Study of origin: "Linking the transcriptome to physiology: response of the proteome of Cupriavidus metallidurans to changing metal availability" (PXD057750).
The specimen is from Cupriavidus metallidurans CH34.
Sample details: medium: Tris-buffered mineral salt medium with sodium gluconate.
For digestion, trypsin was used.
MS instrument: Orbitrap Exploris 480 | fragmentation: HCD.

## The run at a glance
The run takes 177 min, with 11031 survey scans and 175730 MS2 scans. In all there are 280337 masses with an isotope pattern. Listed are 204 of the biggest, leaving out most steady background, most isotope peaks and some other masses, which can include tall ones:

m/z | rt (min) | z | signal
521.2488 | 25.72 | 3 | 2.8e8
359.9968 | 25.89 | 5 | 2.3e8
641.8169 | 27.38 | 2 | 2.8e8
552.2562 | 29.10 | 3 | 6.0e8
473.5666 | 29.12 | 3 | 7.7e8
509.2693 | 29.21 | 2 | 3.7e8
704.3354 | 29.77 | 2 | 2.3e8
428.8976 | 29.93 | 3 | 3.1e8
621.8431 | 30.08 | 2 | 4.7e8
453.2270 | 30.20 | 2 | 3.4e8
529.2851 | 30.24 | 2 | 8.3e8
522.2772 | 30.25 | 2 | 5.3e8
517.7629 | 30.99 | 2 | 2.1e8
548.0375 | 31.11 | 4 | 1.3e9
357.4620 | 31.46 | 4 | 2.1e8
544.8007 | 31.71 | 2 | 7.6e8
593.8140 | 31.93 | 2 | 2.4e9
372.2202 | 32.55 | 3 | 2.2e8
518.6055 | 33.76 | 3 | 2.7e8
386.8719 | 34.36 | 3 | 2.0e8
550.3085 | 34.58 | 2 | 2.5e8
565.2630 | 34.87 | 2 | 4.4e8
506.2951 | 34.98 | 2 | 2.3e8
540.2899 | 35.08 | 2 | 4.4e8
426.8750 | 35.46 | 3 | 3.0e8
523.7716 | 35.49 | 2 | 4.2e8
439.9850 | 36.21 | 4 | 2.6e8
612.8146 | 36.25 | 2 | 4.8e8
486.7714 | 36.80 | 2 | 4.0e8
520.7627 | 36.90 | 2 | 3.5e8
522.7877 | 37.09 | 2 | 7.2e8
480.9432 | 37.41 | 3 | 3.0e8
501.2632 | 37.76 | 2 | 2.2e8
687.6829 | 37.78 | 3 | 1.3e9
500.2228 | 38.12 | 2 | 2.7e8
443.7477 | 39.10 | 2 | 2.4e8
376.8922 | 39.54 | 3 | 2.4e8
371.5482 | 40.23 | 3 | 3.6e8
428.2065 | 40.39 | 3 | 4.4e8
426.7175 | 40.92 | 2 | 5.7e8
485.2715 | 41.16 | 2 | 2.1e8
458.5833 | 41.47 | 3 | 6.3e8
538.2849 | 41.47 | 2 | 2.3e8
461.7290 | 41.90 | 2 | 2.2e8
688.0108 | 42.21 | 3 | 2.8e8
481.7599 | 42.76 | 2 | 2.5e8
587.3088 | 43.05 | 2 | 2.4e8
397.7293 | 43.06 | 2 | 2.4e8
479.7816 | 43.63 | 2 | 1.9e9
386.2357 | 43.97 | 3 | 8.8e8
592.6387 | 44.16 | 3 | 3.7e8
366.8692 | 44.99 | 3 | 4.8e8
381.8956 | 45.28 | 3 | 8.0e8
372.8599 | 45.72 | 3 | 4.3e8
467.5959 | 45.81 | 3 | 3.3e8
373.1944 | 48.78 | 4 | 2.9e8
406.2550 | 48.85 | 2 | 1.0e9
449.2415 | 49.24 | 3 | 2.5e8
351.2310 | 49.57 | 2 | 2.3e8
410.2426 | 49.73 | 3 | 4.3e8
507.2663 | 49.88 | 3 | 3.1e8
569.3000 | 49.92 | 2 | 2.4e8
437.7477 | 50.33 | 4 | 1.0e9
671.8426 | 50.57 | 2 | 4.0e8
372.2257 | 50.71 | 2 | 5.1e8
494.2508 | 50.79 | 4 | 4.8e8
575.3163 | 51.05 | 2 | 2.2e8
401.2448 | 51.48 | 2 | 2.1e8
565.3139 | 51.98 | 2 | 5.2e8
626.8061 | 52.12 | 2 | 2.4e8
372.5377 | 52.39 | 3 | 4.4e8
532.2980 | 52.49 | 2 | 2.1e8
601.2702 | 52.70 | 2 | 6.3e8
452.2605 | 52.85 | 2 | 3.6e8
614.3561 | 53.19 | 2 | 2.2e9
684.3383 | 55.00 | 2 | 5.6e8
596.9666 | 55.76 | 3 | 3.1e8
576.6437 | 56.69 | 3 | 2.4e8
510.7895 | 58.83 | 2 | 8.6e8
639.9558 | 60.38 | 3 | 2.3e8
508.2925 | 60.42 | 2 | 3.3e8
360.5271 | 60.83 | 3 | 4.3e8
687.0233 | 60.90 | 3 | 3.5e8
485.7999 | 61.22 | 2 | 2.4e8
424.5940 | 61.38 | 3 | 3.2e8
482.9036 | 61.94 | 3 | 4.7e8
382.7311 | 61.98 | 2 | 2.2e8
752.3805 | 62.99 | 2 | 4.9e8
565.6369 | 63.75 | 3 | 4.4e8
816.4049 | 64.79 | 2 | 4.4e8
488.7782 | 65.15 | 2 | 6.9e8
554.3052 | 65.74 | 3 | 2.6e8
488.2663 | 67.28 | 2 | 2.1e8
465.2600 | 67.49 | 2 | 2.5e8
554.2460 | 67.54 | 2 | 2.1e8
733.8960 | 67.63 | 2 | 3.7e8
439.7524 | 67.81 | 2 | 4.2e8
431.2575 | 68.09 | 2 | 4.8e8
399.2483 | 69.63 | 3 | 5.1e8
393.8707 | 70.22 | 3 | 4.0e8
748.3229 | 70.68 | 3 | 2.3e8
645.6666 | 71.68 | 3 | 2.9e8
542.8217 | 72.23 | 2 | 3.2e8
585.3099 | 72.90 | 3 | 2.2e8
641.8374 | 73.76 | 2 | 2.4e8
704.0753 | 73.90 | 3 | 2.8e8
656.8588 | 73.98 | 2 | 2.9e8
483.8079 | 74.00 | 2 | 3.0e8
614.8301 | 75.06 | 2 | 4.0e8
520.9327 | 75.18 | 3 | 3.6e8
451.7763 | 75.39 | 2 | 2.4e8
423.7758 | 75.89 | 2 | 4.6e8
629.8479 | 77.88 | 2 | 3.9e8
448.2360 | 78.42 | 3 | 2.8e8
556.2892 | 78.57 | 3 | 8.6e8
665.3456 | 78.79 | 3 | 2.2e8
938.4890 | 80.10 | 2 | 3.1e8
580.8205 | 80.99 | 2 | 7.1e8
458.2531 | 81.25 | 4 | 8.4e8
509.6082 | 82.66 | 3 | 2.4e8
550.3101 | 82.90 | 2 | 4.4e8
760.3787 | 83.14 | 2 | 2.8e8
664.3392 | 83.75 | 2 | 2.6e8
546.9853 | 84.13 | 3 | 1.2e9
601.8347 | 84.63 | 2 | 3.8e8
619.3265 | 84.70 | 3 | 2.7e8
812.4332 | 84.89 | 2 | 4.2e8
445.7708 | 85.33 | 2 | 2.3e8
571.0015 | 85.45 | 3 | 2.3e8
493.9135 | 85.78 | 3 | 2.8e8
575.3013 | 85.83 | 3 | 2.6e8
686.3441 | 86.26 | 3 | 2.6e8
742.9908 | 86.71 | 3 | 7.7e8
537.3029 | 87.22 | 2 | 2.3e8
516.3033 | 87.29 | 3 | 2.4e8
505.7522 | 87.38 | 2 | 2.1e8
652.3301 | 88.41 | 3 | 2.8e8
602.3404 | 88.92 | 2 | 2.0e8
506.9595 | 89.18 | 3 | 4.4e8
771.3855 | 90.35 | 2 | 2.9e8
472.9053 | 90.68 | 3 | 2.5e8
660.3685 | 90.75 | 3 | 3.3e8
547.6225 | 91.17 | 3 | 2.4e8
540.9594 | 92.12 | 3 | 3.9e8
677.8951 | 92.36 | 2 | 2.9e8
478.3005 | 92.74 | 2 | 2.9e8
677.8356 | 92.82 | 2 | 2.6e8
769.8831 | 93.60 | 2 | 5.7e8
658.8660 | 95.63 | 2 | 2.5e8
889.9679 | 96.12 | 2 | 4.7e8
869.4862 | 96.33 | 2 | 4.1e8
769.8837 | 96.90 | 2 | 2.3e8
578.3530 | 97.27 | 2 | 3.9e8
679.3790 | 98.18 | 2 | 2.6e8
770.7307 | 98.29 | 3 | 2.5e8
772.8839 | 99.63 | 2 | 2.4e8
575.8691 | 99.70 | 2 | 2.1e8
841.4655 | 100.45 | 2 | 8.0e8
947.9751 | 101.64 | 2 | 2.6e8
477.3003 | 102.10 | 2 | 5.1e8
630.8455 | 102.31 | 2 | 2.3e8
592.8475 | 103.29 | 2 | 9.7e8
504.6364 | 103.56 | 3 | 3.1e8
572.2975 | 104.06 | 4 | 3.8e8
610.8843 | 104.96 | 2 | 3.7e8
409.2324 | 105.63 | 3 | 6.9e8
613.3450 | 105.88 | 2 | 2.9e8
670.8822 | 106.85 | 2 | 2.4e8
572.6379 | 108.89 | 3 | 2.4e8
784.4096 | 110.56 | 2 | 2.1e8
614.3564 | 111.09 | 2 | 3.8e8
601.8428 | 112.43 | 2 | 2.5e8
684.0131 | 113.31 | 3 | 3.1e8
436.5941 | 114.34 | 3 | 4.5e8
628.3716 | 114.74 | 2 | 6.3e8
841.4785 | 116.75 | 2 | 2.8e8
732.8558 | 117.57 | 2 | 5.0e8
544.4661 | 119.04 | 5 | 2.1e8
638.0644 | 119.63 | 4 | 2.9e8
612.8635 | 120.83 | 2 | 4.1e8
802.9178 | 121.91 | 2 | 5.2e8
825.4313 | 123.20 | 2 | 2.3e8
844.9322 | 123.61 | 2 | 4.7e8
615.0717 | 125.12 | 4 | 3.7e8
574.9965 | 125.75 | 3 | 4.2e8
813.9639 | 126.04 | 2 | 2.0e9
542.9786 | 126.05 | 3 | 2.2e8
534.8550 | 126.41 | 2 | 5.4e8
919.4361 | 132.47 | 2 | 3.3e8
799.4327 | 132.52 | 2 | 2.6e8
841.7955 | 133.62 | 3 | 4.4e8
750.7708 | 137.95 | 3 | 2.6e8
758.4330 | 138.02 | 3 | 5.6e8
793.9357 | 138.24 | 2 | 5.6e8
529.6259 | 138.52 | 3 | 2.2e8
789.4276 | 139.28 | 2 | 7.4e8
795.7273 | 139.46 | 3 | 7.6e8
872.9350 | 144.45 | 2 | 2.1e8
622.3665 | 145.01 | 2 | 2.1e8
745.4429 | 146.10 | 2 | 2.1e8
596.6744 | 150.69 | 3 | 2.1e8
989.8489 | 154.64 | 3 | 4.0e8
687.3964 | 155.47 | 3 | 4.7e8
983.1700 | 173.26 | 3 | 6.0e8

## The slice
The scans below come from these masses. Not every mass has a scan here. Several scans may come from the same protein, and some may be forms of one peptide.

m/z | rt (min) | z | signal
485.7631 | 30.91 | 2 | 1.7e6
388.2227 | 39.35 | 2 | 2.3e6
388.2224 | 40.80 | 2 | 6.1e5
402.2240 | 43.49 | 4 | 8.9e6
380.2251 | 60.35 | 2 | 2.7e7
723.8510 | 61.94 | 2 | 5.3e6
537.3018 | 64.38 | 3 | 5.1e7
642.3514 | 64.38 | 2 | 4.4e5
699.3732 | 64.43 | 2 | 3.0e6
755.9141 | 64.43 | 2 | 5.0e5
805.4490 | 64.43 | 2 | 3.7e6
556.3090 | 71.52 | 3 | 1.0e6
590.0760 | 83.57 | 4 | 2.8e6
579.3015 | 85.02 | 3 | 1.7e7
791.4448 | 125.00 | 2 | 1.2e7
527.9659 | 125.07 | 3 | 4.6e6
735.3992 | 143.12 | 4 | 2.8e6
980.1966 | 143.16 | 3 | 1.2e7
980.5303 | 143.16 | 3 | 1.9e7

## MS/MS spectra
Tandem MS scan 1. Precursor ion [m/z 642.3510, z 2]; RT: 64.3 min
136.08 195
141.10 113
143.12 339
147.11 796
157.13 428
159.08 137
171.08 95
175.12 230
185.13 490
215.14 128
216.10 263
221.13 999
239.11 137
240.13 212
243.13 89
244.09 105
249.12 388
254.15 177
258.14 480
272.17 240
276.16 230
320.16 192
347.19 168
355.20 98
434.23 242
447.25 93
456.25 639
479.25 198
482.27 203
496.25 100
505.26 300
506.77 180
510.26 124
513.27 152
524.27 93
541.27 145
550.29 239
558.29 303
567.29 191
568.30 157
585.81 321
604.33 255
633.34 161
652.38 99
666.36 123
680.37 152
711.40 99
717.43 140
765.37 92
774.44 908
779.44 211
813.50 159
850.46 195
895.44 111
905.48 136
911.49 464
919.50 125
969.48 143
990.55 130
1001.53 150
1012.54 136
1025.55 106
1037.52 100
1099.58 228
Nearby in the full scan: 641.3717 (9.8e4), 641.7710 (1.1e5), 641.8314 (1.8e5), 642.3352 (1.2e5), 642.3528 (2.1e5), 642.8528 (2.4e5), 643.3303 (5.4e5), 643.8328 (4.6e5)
First choice: IASTHGLVASAEK (confident)
From: D-beta-hydroxybutyrate dehydrogenase (bdhA, Q1LP84)
Fragment matches:
y1 147.11
a2 157.13
int(AS) 159.08
b2 185.13
int(TH) 239.11
b3-H2O 254.15
y2-H2O 258.14
y2 276.16
y3 347.19
b4-H2O 355.20
y4 434.23
y9-H2O++ 447.25
y9++ 456.25
a5 482.27
y5 505.26
y10++ 506.77
b5 510.26
y11++ 550.29
b6 567.29
y12++ 585.81
y6 604.33
parent-H2O++ 633.34
a7 652.38
b7 680.37
y8 774.44
b8 779.44
y9 911.49
b10-H2O 919.50
b11-H2O 990.55
y10 1012.54
y11 1099.58

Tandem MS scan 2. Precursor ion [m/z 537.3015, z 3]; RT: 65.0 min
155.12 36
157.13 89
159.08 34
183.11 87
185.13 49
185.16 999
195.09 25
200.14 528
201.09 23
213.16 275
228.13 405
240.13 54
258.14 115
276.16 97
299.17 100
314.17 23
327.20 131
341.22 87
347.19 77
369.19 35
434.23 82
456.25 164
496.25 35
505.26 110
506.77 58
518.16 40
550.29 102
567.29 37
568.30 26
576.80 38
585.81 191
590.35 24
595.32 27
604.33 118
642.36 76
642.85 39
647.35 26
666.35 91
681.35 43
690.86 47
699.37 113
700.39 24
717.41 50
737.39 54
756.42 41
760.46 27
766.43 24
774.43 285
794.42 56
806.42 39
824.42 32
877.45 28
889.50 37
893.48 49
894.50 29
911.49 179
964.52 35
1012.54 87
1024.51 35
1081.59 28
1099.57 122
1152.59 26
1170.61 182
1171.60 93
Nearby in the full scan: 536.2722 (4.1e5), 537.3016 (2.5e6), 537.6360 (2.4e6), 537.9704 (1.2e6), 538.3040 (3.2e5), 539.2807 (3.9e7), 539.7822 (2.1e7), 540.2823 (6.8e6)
Against scan 1, the neutral mass is about 326.20 Da heavier. The two peak together, so the shorter may have broken off the longer in the ion source. The peaks in common include scan 1's y8, y9, y9++, y10, y10++, y11, y11++ and y12++. Moved by the same mass: scan 1's b6 to 893.48 (b9 here).
First choice: VINIASTHGLVASAEK (confident)
From: D-beta-hydroxybutyrate dehydrogenase (bdhA, Q1LP84)
Fragment matches:
int(IA-CO) 157.13
int(AS) 159.08
int(IA) 185.13
a2 185.16
int(HG) 195.09
int(IN-CO) 200.14
int(AE) 201.09
b2 213.16
int(IN) 228.13
y2-H2O 258.14
y2 276.16
int(NIA) 299.17
b3 327.20
int(INI) 341.22
y3 347.19
y4 434.23
y9++ 456.25
y5 505.26
y10++ 506.77
y11++ 550.29
y12-H2O++ 576.80
y12++ 585.81
y6 604.33
y13++ 642.36
y14-NH3++ 690.86
y14++ 699.37
y7-NH3 700.39
y7 717.41
y8-H2O 756.42
y8 774.43
b9 893.48
y9 911.49
y10 1012.54
y11 1099.57
y12-H2O 1152.59
y12 1170.61

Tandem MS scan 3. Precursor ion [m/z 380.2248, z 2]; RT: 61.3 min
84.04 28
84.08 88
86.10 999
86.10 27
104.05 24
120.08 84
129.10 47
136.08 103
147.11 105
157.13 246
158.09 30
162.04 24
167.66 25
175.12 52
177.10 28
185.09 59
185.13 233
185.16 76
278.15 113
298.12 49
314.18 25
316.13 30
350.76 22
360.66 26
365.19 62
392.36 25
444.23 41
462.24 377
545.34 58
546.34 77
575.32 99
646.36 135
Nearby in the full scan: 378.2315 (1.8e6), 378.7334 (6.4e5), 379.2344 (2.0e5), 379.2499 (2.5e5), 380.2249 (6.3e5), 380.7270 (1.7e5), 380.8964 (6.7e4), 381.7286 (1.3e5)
First choice: LALPSMK (confident)
From: D-beta-hydroxybutyrate dehydrogenase (bdhA, Q1LP84)
Fragment matches:
Imm-K-NH3 84.08
Imm-L/I 86.10
Imm-M 104.05
y1-H2O 129.10
y1 147.11
a2 157.13
int(PS) 185.09
b2 185.13
y2 278.15
int(PSM-H2O) 298.12
int(PSM) 316.13
y3 365.19
y4-H2O 444.23
y4 462.24
y5 575.32
y6 646.36

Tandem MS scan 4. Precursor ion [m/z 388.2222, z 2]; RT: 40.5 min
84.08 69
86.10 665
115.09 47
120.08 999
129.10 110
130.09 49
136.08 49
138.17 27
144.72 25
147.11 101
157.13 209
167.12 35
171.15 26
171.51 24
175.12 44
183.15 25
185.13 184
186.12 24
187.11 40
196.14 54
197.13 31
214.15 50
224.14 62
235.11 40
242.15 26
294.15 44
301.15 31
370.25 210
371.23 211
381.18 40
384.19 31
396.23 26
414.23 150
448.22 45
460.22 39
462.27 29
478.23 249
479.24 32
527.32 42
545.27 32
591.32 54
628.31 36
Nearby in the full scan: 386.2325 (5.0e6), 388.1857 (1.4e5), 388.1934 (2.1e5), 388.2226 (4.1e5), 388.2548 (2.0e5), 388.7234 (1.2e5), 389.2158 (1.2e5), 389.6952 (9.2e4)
Compared with scan 3, this peptide measures about 15.99 Da heavier. Shared peaks include scan 3's b2 and y1. Shifted by that mass: that scan's y2 to 294.15, y3 to 381.18, y4 to 478.23, y5 to 591.32.
First choice: LALPSM[Oxidation]K (confident)
From: D-beta-hydroxybutyrate dehydrogenase (bdhA, Q1LP84)
Fragment matches:
Imm-K-NH3 84.08
Imm-L/I 86.10
y1-H2O 129.10
y1-NH3 130.09
y1 147.11
a2 157.13
b2-H2O 167.12
b2 185.13
y2 294.15
y3 381.18
y4-CH4SO 414.23
y4-H2O 460.22
y4 478.23
y5-CH4SO 527.32
y5 591.32

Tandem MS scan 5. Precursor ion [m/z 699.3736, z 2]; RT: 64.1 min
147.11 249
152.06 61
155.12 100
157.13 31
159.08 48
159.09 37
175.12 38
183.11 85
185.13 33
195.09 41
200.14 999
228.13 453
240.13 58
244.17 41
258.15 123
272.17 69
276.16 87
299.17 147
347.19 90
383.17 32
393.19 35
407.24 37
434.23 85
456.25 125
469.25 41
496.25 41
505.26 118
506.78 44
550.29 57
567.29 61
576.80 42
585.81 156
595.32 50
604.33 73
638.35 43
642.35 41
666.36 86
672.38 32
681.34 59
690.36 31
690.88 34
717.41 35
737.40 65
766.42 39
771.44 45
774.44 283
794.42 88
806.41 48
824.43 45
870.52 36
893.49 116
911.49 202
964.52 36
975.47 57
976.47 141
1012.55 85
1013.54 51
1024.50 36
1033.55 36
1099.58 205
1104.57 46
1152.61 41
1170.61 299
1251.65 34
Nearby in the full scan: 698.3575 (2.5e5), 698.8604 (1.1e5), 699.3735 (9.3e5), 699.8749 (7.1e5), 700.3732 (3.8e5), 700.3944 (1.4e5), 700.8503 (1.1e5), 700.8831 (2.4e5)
Relative to scan 1, this peptide measures about 114.05 Da heavier. Shared peaks include scan 1's y8, y9, y9++, y10, y10++, y11, y11++ and y12++. Shifted by that mass: that scan's b2 to 299.17 (b3 here), b6 to 681.34 (b7 here), b7 to 794.42 (b8 here), b8 to 893.49 (b9 here).
First choice: NIASTHGLVASAEK (confident)
From: D-beta-hydroxybutyrate dehydrogenase (bdhA, Q1LP84)
Fragment matches:
y1 147.11
int(IA-CO) 157.13
int(AS) 159.08
int(IA) 185.13
int(HG) 195.09
a2 200.14
b2 228.13
y2-H2O 258.15
y2 276.16
b3 299.17
y3 347.19
int(STHG) 383.17
int(HGLV) 407.24
y4 434.23
y9++ 456.25
b5-H2O 469.25
y5 505.26
y10++ 506.78
y11++ 550.29
y12-H2O++ 576.80
y12++ 585.81
y6 604.33
y13++ 642.35
b7 681.34
parent-H2O++ 690.36
y7 717.41
a8 766.42
y8 774.44
b8 794.42
b9 893.49
y9 911.49
b10 964.52
y10 1012.55
b11-H2O 1033.55
y11 1099.58
b12-H2O 1104.57
y12-H2O 1152.61
y12 1170.61
b13 1251.65

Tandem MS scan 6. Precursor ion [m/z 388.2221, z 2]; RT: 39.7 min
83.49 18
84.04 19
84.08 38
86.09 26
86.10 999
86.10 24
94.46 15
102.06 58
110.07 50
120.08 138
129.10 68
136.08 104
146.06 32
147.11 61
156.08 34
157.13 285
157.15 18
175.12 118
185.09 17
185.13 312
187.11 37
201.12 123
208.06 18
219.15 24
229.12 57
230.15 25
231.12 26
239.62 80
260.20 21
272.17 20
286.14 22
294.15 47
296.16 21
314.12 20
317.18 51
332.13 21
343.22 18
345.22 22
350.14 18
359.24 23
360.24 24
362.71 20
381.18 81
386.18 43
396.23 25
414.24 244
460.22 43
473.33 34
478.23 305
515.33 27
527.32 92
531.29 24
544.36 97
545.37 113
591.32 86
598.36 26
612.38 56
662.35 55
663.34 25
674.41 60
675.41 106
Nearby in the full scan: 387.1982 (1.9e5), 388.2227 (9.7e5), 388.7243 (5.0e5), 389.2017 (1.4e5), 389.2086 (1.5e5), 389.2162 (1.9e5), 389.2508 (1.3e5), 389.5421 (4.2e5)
The same precursor as scan 4. The peaks in common include that scan's b2, y1, y2, y3, y4 and y5.
First choice: LALPSM[Oxidation]K (confident)
From: D-beta-hydroxybutyrate dehydrogenase (bdhA, Q1LP84)
Fragment matches:
Imm-K-NH3 84.08
Imm-L/I 86.10
y1-H2O 129.10
y1 147.11
a2 157.13
b2 185.13
y2-CH4SO 230.15
y4++ 239.62
y2 294.15
y5++ 296.16
int(PSM[Oxidation]-H2O) 314.12
y3-CH4SO 317.18
int(PSM[Oxidation]) 332.13
y3 381.18
y4-CH4SO 414.24
y4-H2O 460.22
y4 478.23
y5-CH4SO 527.32
y5 591.32
y6-CH4SO 598.36
y6 662.35

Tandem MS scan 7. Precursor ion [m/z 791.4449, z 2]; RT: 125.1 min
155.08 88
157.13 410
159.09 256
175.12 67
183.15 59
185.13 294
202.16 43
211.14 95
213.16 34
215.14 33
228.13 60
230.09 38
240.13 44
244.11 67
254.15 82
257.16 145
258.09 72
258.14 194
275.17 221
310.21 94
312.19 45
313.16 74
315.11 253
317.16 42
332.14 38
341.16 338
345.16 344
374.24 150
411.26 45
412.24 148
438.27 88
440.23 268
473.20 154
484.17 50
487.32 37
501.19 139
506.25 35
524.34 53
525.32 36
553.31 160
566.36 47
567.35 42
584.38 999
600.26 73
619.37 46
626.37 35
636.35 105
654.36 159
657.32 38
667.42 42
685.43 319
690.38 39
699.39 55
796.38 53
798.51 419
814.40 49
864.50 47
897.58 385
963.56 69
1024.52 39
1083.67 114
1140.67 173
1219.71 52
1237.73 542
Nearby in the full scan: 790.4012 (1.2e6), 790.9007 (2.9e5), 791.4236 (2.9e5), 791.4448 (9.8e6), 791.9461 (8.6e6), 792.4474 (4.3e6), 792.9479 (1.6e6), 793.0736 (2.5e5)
First choice: AIC[Carbamidomethyl]PGWVLTPLVQK (confident)
From: D-beta-hydroxybutyrate dehydrogenase (bdhA, Q1LP84)
Fragment matches:
int(PG) 155.08
a2 157.13
Imm-W 159.09
int(PL-CO) 183.15
b2 185.13
int(PL) 211.14
int(VL) 213.16
int(LT) 215.14
int(VQ) 228.13
int(C[Carbamidomethyl]P-CO) 230.09
int(GW) 244.11
y2-H2O 257.16
int(C[Carbamidomethyl]P) 258.09
y2-NH3 258.14
y2 275.17
int(PLV) 310.21
int(LTP) 312.19
int(C[Carbamidomethyl]PG) 315.11
a3 317.16
int(PGW) 341.16
b3 345.16
y3 374.24
int(VLTP) 411.26
int(PLVQ) 438.27
int(PGWV) 440.23
y4 487.32
int(C[Carbamidomethyl]PGW) 501.19
int(PGWVL) 553.31
y5-NH3 567.35
y5 584.38
y11++ 619.37
int(PGWVLT) 654.36
y6-H2O 667.42
y6 685.43
y12-H2O++ 690.38
y12++ 699.39
y7 798.51
y8 897.58
y9 1083.67
y10 1140.67
y11 1237.73

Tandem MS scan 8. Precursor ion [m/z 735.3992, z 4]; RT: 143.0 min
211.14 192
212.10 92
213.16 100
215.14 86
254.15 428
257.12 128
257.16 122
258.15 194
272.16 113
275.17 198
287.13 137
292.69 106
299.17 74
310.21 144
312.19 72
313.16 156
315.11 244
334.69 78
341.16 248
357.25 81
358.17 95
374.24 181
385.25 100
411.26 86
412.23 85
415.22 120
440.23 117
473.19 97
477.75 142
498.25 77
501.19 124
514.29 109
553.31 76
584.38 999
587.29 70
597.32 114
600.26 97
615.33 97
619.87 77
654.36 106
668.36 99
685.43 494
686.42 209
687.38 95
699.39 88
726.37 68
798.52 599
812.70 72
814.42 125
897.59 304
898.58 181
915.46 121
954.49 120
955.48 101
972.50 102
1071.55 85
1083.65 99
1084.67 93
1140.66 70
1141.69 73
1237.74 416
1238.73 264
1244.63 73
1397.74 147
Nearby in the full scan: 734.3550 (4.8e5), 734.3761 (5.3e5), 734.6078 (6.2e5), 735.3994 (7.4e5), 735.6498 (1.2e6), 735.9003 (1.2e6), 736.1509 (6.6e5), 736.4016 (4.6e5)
Against scan 7, the neutral mass is about 1356.69 Da heavier. Recurring here: scan 7's y5, y6, y7, y8, y9, y10, y11 and y12++.
First choice: VTALETAQTGVTANAIC[Carbamidomethyl]PGWVLTPLVQK (confident)
From: D-beta-hydroxybutyrate dehydrogenase (bdhA, Q1LP84)
Fragment matches:
int(PL) 211.14
int(VL) 213.16
int(LT) 215.14
b3-H2O 254.15
int(ANA) 257.12
y2-H2O 257.16
y2-NH3 258.15
b3 272.16
y2 275.17
int(QTG) 287.13
y5++ 292.69
int(NAI) 299.17
int(PLV) 310.21
int(C[Carbamidomethyl]PG) 315.11
int(PGW) 341.16
a4 357.25
int(AQTG) 358.17
y3 374.24
b4 385.25
int(TALE) 415.22
int(PGWV) 440.23
int(C[Carbamidomethyl]PGW) 501.19
b5 514.29
int(PGWVL) 553.31
y5 584.38
b6-H2O 597.32
b6 615.33
int(PGWVLT) 654.36
b7-H2O 668.36
y6 685.43
y12++ 699.39
y7 798.52
b8 814.42
y8 897.59
b9 915.46
b10-H2O 954.49
b10-NH3 955.48
b10 972.50
y9 1083.65
y10 1140.66
y11 1237.74
y12 1397.74

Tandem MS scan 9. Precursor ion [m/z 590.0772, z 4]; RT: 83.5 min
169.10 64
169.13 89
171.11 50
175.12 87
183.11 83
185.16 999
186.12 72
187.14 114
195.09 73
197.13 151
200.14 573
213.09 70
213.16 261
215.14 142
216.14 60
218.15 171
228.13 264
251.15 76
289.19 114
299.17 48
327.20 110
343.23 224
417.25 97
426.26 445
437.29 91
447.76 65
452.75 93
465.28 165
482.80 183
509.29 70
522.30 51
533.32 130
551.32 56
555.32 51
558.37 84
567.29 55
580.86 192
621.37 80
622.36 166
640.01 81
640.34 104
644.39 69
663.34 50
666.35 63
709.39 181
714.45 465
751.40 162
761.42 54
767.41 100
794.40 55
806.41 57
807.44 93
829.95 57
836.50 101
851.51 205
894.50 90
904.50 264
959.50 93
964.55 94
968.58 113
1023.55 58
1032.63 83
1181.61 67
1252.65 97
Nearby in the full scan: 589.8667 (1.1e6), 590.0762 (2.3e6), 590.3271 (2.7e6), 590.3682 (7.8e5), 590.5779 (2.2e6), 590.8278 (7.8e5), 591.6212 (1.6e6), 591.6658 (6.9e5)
Against scan 2, the neutral mass is about 747.40 Da heavier. The peaks in common include scan 2's b2 and b3. Shifted by that mass, divided by the ion's charge: scan 2's y2 to 1023.55 (y9 here), y4 to 1181.61 (y11 here), y5 to 1252.65 (y12 here), y9++ to 829.95 (y16++ here), y12++ to 959.50 (y19++ here).
First choice: VINIASTHGLVASAEK[Carbamidomethyl]SAYVAAK (fairly confident)
From: D-beta-hydroxybutyrate dehydrogenase (bdhA, Q1LP84)
Fragment matches:
a2 185.16
y2-H2O 200.14
b2 213.16
y2 218.15
y3 289.19
int(NIA) 299.17
b3 327.20
y8++ 447.76
y5 551.32
y6 622.36
y19+++ 640.01
y19+++ isotope 640.34
y7 709.39
y15++ 761.42
y16++ 829.95
y8 894.50
y19++ 959.50
y9 1023.55
y11 1181.61
y12 1252.65

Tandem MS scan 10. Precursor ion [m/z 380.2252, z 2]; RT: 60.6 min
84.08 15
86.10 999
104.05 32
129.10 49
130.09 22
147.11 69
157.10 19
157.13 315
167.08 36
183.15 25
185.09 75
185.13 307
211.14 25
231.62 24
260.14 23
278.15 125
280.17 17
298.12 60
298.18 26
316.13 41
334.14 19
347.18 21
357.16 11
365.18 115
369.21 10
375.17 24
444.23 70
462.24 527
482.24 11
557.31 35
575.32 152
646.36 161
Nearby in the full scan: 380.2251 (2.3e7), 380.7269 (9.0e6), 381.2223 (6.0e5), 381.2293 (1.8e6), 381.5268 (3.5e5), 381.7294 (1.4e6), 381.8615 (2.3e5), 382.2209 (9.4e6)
Same precursor as scan 3. Shared peaks include scan 3's b2, y1, y2, y3, y4, y5 and y6.
First choice: LALPSMK (confident)
From: D-beta-hydroxybutyrate dehydrogenase (bdhA, Q1LP84)
Fragment matches:
Imm-K-NH3 84.08
Imm-L/I 86.10
Imm-M 104.05
y1-H2O 129.10
y1-NH3 130.09
y1 147.11
int(PS-CO) 157.10
a2 157.13
int(PS-H2O) 167.08
int(LP-CO) 183.15
int(PS) 185.09
b2 185.13
int(LP) 211.14
y4++ 231.62
y2-H2O 260.14
y2 278.15
int(LPS-H2O) 280.17
int(PSM-H2O) 298.12
int(LPS) 298.18
int(PSM) 316.13
y3-H2O 347.18
y3 365.18
int(ALPS) 369.21
y4-H2O 444.23
y4 462.24
y5-H2O 557.31
y5 575.32
y6 646.36

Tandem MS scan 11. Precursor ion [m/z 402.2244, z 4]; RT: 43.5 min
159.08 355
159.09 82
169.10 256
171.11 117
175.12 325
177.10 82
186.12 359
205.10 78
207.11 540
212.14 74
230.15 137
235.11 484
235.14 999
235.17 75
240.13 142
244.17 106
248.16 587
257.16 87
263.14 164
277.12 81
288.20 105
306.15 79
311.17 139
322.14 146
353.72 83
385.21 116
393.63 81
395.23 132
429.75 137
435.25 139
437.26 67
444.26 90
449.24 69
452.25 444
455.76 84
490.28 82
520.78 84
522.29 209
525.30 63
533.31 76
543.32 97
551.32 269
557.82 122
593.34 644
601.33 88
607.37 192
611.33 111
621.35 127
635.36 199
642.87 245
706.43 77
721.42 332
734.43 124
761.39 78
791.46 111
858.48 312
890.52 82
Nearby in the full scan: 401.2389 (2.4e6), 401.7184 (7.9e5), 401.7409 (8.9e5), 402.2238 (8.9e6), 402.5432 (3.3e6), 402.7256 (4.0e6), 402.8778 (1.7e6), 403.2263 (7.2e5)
First choice: SAYVAAK[Carbamidomethyl]HGIVGFTK (leaning)
From: D-beta-hydroxybutyrate dehydrogenase (bdhA, Q1LP84), if the peptide is right
Fragment matches:
b2 159.08
y2-H2O 230.15
y2 248.16
int(GFT) 306.15
b3 322.14
y3 395.23
y8++ 429.75
y4 452.25
y5-H2O 533.31
y5 551.32
y10++ 557.82
y11++ 593.34
y12++ 642.87
y7 721.42
y8 858.48

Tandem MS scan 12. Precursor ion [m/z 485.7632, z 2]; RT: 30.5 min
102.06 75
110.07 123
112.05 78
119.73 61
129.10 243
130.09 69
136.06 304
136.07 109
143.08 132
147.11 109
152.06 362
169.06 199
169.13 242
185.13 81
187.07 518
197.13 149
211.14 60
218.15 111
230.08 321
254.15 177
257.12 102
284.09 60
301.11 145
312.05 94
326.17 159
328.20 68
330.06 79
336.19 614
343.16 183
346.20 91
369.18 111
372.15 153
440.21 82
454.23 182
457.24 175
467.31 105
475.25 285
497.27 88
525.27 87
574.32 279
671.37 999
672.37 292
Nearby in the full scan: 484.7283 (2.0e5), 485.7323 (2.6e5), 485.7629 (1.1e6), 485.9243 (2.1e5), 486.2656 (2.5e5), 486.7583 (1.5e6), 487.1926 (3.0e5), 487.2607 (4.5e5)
First choice: EGIPVEQAK (confident)
From: D-beta-hydroxybutyrate dehydrogenase (bdhA, Q1LP84)
Fragment matches:
a1 102.06
y1-H2O 129.10
y1-NH3 130.09
y1 147.11
b2-H2O 169.06
int(PV-CO) 169.13
b2 187.07
int(PV) 197.13
int(IP) 211.14
y2 218.15
int(PVE) 326.17
y3-H2O 328.20
y6++ 336.19
y3 346.20
int(PVEQ) 454.23
y4-H2O 457.24
y4 475.25
y5 574.32
y6 671.37

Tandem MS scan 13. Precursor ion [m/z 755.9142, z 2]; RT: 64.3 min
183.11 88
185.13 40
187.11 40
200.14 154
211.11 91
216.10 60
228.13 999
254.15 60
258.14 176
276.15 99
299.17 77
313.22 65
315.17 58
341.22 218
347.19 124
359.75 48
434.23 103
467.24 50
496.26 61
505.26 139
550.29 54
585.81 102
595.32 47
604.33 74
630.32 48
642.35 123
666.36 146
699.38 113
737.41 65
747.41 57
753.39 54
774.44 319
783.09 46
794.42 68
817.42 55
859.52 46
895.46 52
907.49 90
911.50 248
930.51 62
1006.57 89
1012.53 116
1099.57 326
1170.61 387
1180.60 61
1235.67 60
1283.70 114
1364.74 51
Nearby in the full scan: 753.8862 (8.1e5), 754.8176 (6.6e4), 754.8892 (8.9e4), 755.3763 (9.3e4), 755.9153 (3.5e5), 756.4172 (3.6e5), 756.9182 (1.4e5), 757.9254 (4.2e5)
Relative to scan 2, the neutral mass is about 99.07 Da lighter. Shared peaks include scan 2's y9, y10, y11, y11++, y12, y12++, y13++ and y14++. Moved by the same mass: scan 2's b3 to 228.13 (b2 here), b9 to 794.42 (b8 here).
First choice: INIASTHGLVASAEK (confident)
From: D-beta-hydroxybutyrate dehydrogenase (bdhA, Q1LP84)
Fragment matches:
int(IA) 185.13
a2 200.14
b2-NH3 211.11
b2 228.13
y2-H2O 258.14
y2 276.15
int(NIA) 299.17
a3 313.22
b3 341.22
y3 347.19
y4 434.23
y5 505.26
y11++ 550.29
y12++ 585.81
y6 604.33
y13++ 642.35
y14++ 699.38
parent-NH3++ 747.41
y8 774.44
b8 794.42
y9 911.50
b10 1006.57
y10 1012.53
y11 1099.57
y12 1170.61
b13 1235.67
y13 1283.70

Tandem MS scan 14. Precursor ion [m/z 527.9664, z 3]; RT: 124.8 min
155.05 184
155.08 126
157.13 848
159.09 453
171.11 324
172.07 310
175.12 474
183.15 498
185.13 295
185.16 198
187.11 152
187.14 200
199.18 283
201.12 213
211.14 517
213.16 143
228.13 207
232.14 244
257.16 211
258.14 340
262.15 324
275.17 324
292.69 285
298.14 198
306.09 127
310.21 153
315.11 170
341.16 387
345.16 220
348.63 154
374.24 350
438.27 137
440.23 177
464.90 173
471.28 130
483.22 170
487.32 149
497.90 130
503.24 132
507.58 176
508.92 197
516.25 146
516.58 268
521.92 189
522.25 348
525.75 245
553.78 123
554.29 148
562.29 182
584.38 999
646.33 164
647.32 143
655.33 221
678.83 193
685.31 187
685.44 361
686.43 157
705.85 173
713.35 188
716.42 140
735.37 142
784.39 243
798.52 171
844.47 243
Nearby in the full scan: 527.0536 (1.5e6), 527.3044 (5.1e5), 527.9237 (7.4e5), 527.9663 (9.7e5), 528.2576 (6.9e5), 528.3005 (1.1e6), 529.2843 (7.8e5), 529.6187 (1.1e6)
Same neutral mass as scan 7, in a different charge state and at about the same time. Shared peaks include scan 7's b2, b3, y2, y3, y4, y5 and y7.
First choice: AIC[Carbamidomethyl]PGWVLTPLVQK (confident)
From: D-beta-hydroxybutyrate dehydrogenase (bdhA, Q1LP84)
Fragment matches:
a2 157.13
Imm-W 159.09
b2 185.13
y2-H2O 257.16
y2-NH3 258.14
y2 275.17
y5++ 292.69
int(PLV) 310.21
int(C[Carbamidomethyl]PG) 315.11
int(PGW) 341.16
b3 345.16
y3 374.24
int(PLVQ) 438.27
int(PGWV) 440.23
y4 487.32
y5 584.38
b6 685.31
b7 784.39
y7 798.52

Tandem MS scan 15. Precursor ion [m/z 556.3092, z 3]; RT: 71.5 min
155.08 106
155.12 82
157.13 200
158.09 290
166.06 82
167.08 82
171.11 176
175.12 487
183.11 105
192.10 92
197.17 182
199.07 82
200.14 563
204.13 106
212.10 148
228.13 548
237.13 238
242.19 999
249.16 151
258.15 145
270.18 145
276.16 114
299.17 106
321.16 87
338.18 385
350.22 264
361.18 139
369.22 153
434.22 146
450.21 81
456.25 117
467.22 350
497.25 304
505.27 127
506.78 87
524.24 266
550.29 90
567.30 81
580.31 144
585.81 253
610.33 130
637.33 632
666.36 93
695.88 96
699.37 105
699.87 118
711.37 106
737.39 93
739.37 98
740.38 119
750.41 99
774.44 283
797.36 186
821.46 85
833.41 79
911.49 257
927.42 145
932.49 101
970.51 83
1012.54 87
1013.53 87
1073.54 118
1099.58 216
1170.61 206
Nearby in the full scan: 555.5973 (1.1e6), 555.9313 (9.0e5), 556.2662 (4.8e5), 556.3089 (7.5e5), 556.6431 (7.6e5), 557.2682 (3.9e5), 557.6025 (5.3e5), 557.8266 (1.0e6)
Relative to scan 2, the neutral mass is about 57.02 Da heavier. Shared peaks include scan 2's y9++, y10, y10++, y11, y11++, y12, y12++ and y14++. Moved by the same mass: that scan's b2 to 270.18.
First choice: [Carbamidomethyl]-VINIASTHGLVASAEK (tentative)
From: D-beta-hydroxybutyrate dehydrogenase (bdhA, Q1LP84), if the peptide is right
Fragment matches:
a2 242.19
y2-H2O 258.15
b2 270.18
y2 276.16
int(NIA) 299.17
y4 434.22
y9++ 456.25
y5 505.27
y10++ 506.78
y11++ 550.29
y12++ 585.81
y14++ 699.37
y14++ isotope 699.87
y8 774.44
y9 911.49
y10 1012.54
y11 1099.58
y12 1170.61

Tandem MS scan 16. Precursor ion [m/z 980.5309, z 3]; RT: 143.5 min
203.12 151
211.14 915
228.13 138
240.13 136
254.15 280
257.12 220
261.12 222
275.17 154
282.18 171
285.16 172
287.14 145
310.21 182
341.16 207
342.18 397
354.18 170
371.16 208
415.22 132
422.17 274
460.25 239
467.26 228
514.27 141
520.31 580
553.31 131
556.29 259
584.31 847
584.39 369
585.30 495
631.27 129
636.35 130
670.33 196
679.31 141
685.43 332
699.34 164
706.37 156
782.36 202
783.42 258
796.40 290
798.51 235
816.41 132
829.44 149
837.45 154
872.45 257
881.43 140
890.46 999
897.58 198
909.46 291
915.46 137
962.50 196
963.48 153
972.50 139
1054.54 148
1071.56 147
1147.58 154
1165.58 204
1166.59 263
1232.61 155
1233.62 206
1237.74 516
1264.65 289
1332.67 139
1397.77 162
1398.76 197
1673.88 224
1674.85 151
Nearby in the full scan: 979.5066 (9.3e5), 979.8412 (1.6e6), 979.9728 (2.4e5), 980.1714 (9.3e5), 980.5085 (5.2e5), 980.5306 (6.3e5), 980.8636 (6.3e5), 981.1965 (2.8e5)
First choice: VTALETAQTGVTANAIC[Carbamidomethyl]PGWVLTPLVQK via the M+1 peak (fairly confident)
From: D-beta-hydroxybutyrate dehydrogenase (bdhA, Q1LP84)
Fragment matches:
b3-H2O 254.15
y2 275.17
y6 685.43
y7 798.51
y8 897.58
b9 915.46
b10 972.50
b11-NH3 1054.54
b11 1071.56
y11 1237.74
y12 1397.77

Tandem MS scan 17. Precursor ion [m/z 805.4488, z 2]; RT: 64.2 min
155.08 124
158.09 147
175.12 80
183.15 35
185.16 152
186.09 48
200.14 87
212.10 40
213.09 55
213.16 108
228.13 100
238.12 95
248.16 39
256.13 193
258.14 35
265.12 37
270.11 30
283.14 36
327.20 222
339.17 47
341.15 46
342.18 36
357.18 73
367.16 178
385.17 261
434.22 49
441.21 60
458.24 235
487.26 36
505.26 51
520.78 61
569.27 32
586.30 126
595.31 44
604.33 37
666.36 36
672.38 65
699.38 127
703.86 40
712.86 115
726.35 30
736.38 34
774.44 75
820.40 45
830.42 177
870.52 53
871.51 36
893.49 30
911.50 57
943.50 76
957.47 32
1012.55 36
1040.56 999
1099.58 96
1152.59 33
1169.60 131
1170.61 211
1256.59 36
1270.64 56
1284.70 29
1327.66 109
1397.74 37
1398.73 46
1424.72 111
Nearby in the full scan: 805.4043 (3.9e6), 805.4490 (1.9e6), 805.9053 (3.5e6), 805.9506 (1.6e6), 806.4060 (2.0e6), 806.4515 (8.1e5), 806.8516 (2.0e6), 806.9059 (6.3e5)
The same neutral mass as scan 2, in a different charge state. Shared peaks include scan 2's y5, y6, y8, y9, y10, y11, y12 and y14++.
First choice: VINIASTHGLVASAEK (confident)
From: D-beta-hydroxybutyrate dehydrogenase (bdhA, Q1LP84)
Fragment matches:
a2 185.16
b2 213.16
y2-H2O 258.14
b3 327.20
y4 434.22
y5-H2O 487.26
y5 505.26
y6 604.33
y14++ 699.38
y8 774.44
b9 893.49
y9 911.50
y10 1012.55
y11 1099.58
y12-H2O 1152.59
y12 1170.61
y14 1397.74
y14 isotope 1398.73
Probably mixed in: NAPGTEPIMIQPGER (2+), giving y1 175.12, b2 186.09, b3 283.14, b5 441.21, y4 458.24, y5 586.30, y7 830.42, y8 943.50, y9 1040.56, y10 1169.60, y11 1270.64, y12 1327.66, y13 1424.72

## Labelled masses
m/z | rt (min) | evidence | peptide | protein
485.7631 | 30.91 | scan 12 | EGIPVEQAK | bdhA
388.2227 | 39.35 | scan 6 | LALPSM[Oxidation]K | bdhA
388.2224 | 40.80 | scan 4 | LALPSM[Oxidation]K | bdhA
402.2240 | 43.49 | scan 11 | SAYVAAK[Carbamidomethyl]HGIVGFTK (uncertain) | bdhA, if the peptide is right
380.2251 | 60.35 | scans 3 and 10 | LALPSMK | bdhA
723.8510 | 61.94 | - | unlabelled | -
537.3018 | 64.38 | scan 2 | VINIASTHGLVASAEK | bdhA
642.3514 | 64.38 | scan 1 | IASTHGLVASAEK | bdhA
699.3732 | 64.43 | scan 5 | NIASTHGLVASAEK | bdhA
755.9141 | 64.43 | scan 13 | INIASTHGLVASAEK | bdhA
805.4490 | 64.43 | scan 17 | VINIASTHGLVASAEK | bdhA
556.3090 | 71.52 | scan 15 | [Carbamidomethyl]-VINIASTHGLVASAEK (uncertain) | bdhA, if the peptide is right
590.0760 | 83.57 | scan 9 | VINIASTHGLVASAEK[Carbamidomethyl]SAYVAAK | bdhA
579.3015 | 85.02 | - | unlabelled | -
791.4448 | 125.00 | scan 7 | AIC[Carbamidomethyl]PGWVLTPLVQK | bdhA
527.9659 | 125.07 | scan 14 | AIC[Carbamidomethyl]PGWVLTPLVQK | bdhA
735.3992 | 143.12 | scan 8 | VTALETAQTGVTANAIC[Carbamidomethyl]PGWVLTPLVQK | bdhA
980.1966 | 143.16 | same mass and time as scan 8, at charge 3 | VTALETAQTGVTANAIC[Carbamidomethyl]PGWVLTPLVQK | bdhA
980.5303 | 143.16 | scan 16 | VTALETAQTGVTANAIC[Carbamidomethyl]PGWVLTPLVQK via the M+1 peak | bdhA

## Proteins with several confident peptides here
- Scans 1, 2, 3, 4, 5, 6, 7, 8, 9, 10, 12, 13, 14, 16 and 17: 9 peptides of D-beta-hydroxybutyrate dehydrogenase (bdhA, Q1LP84). These scans cover residues 122-128, 135-157, 166-193 and 202-210 of its 258 residues. Scans 11 and 15 may belong here too.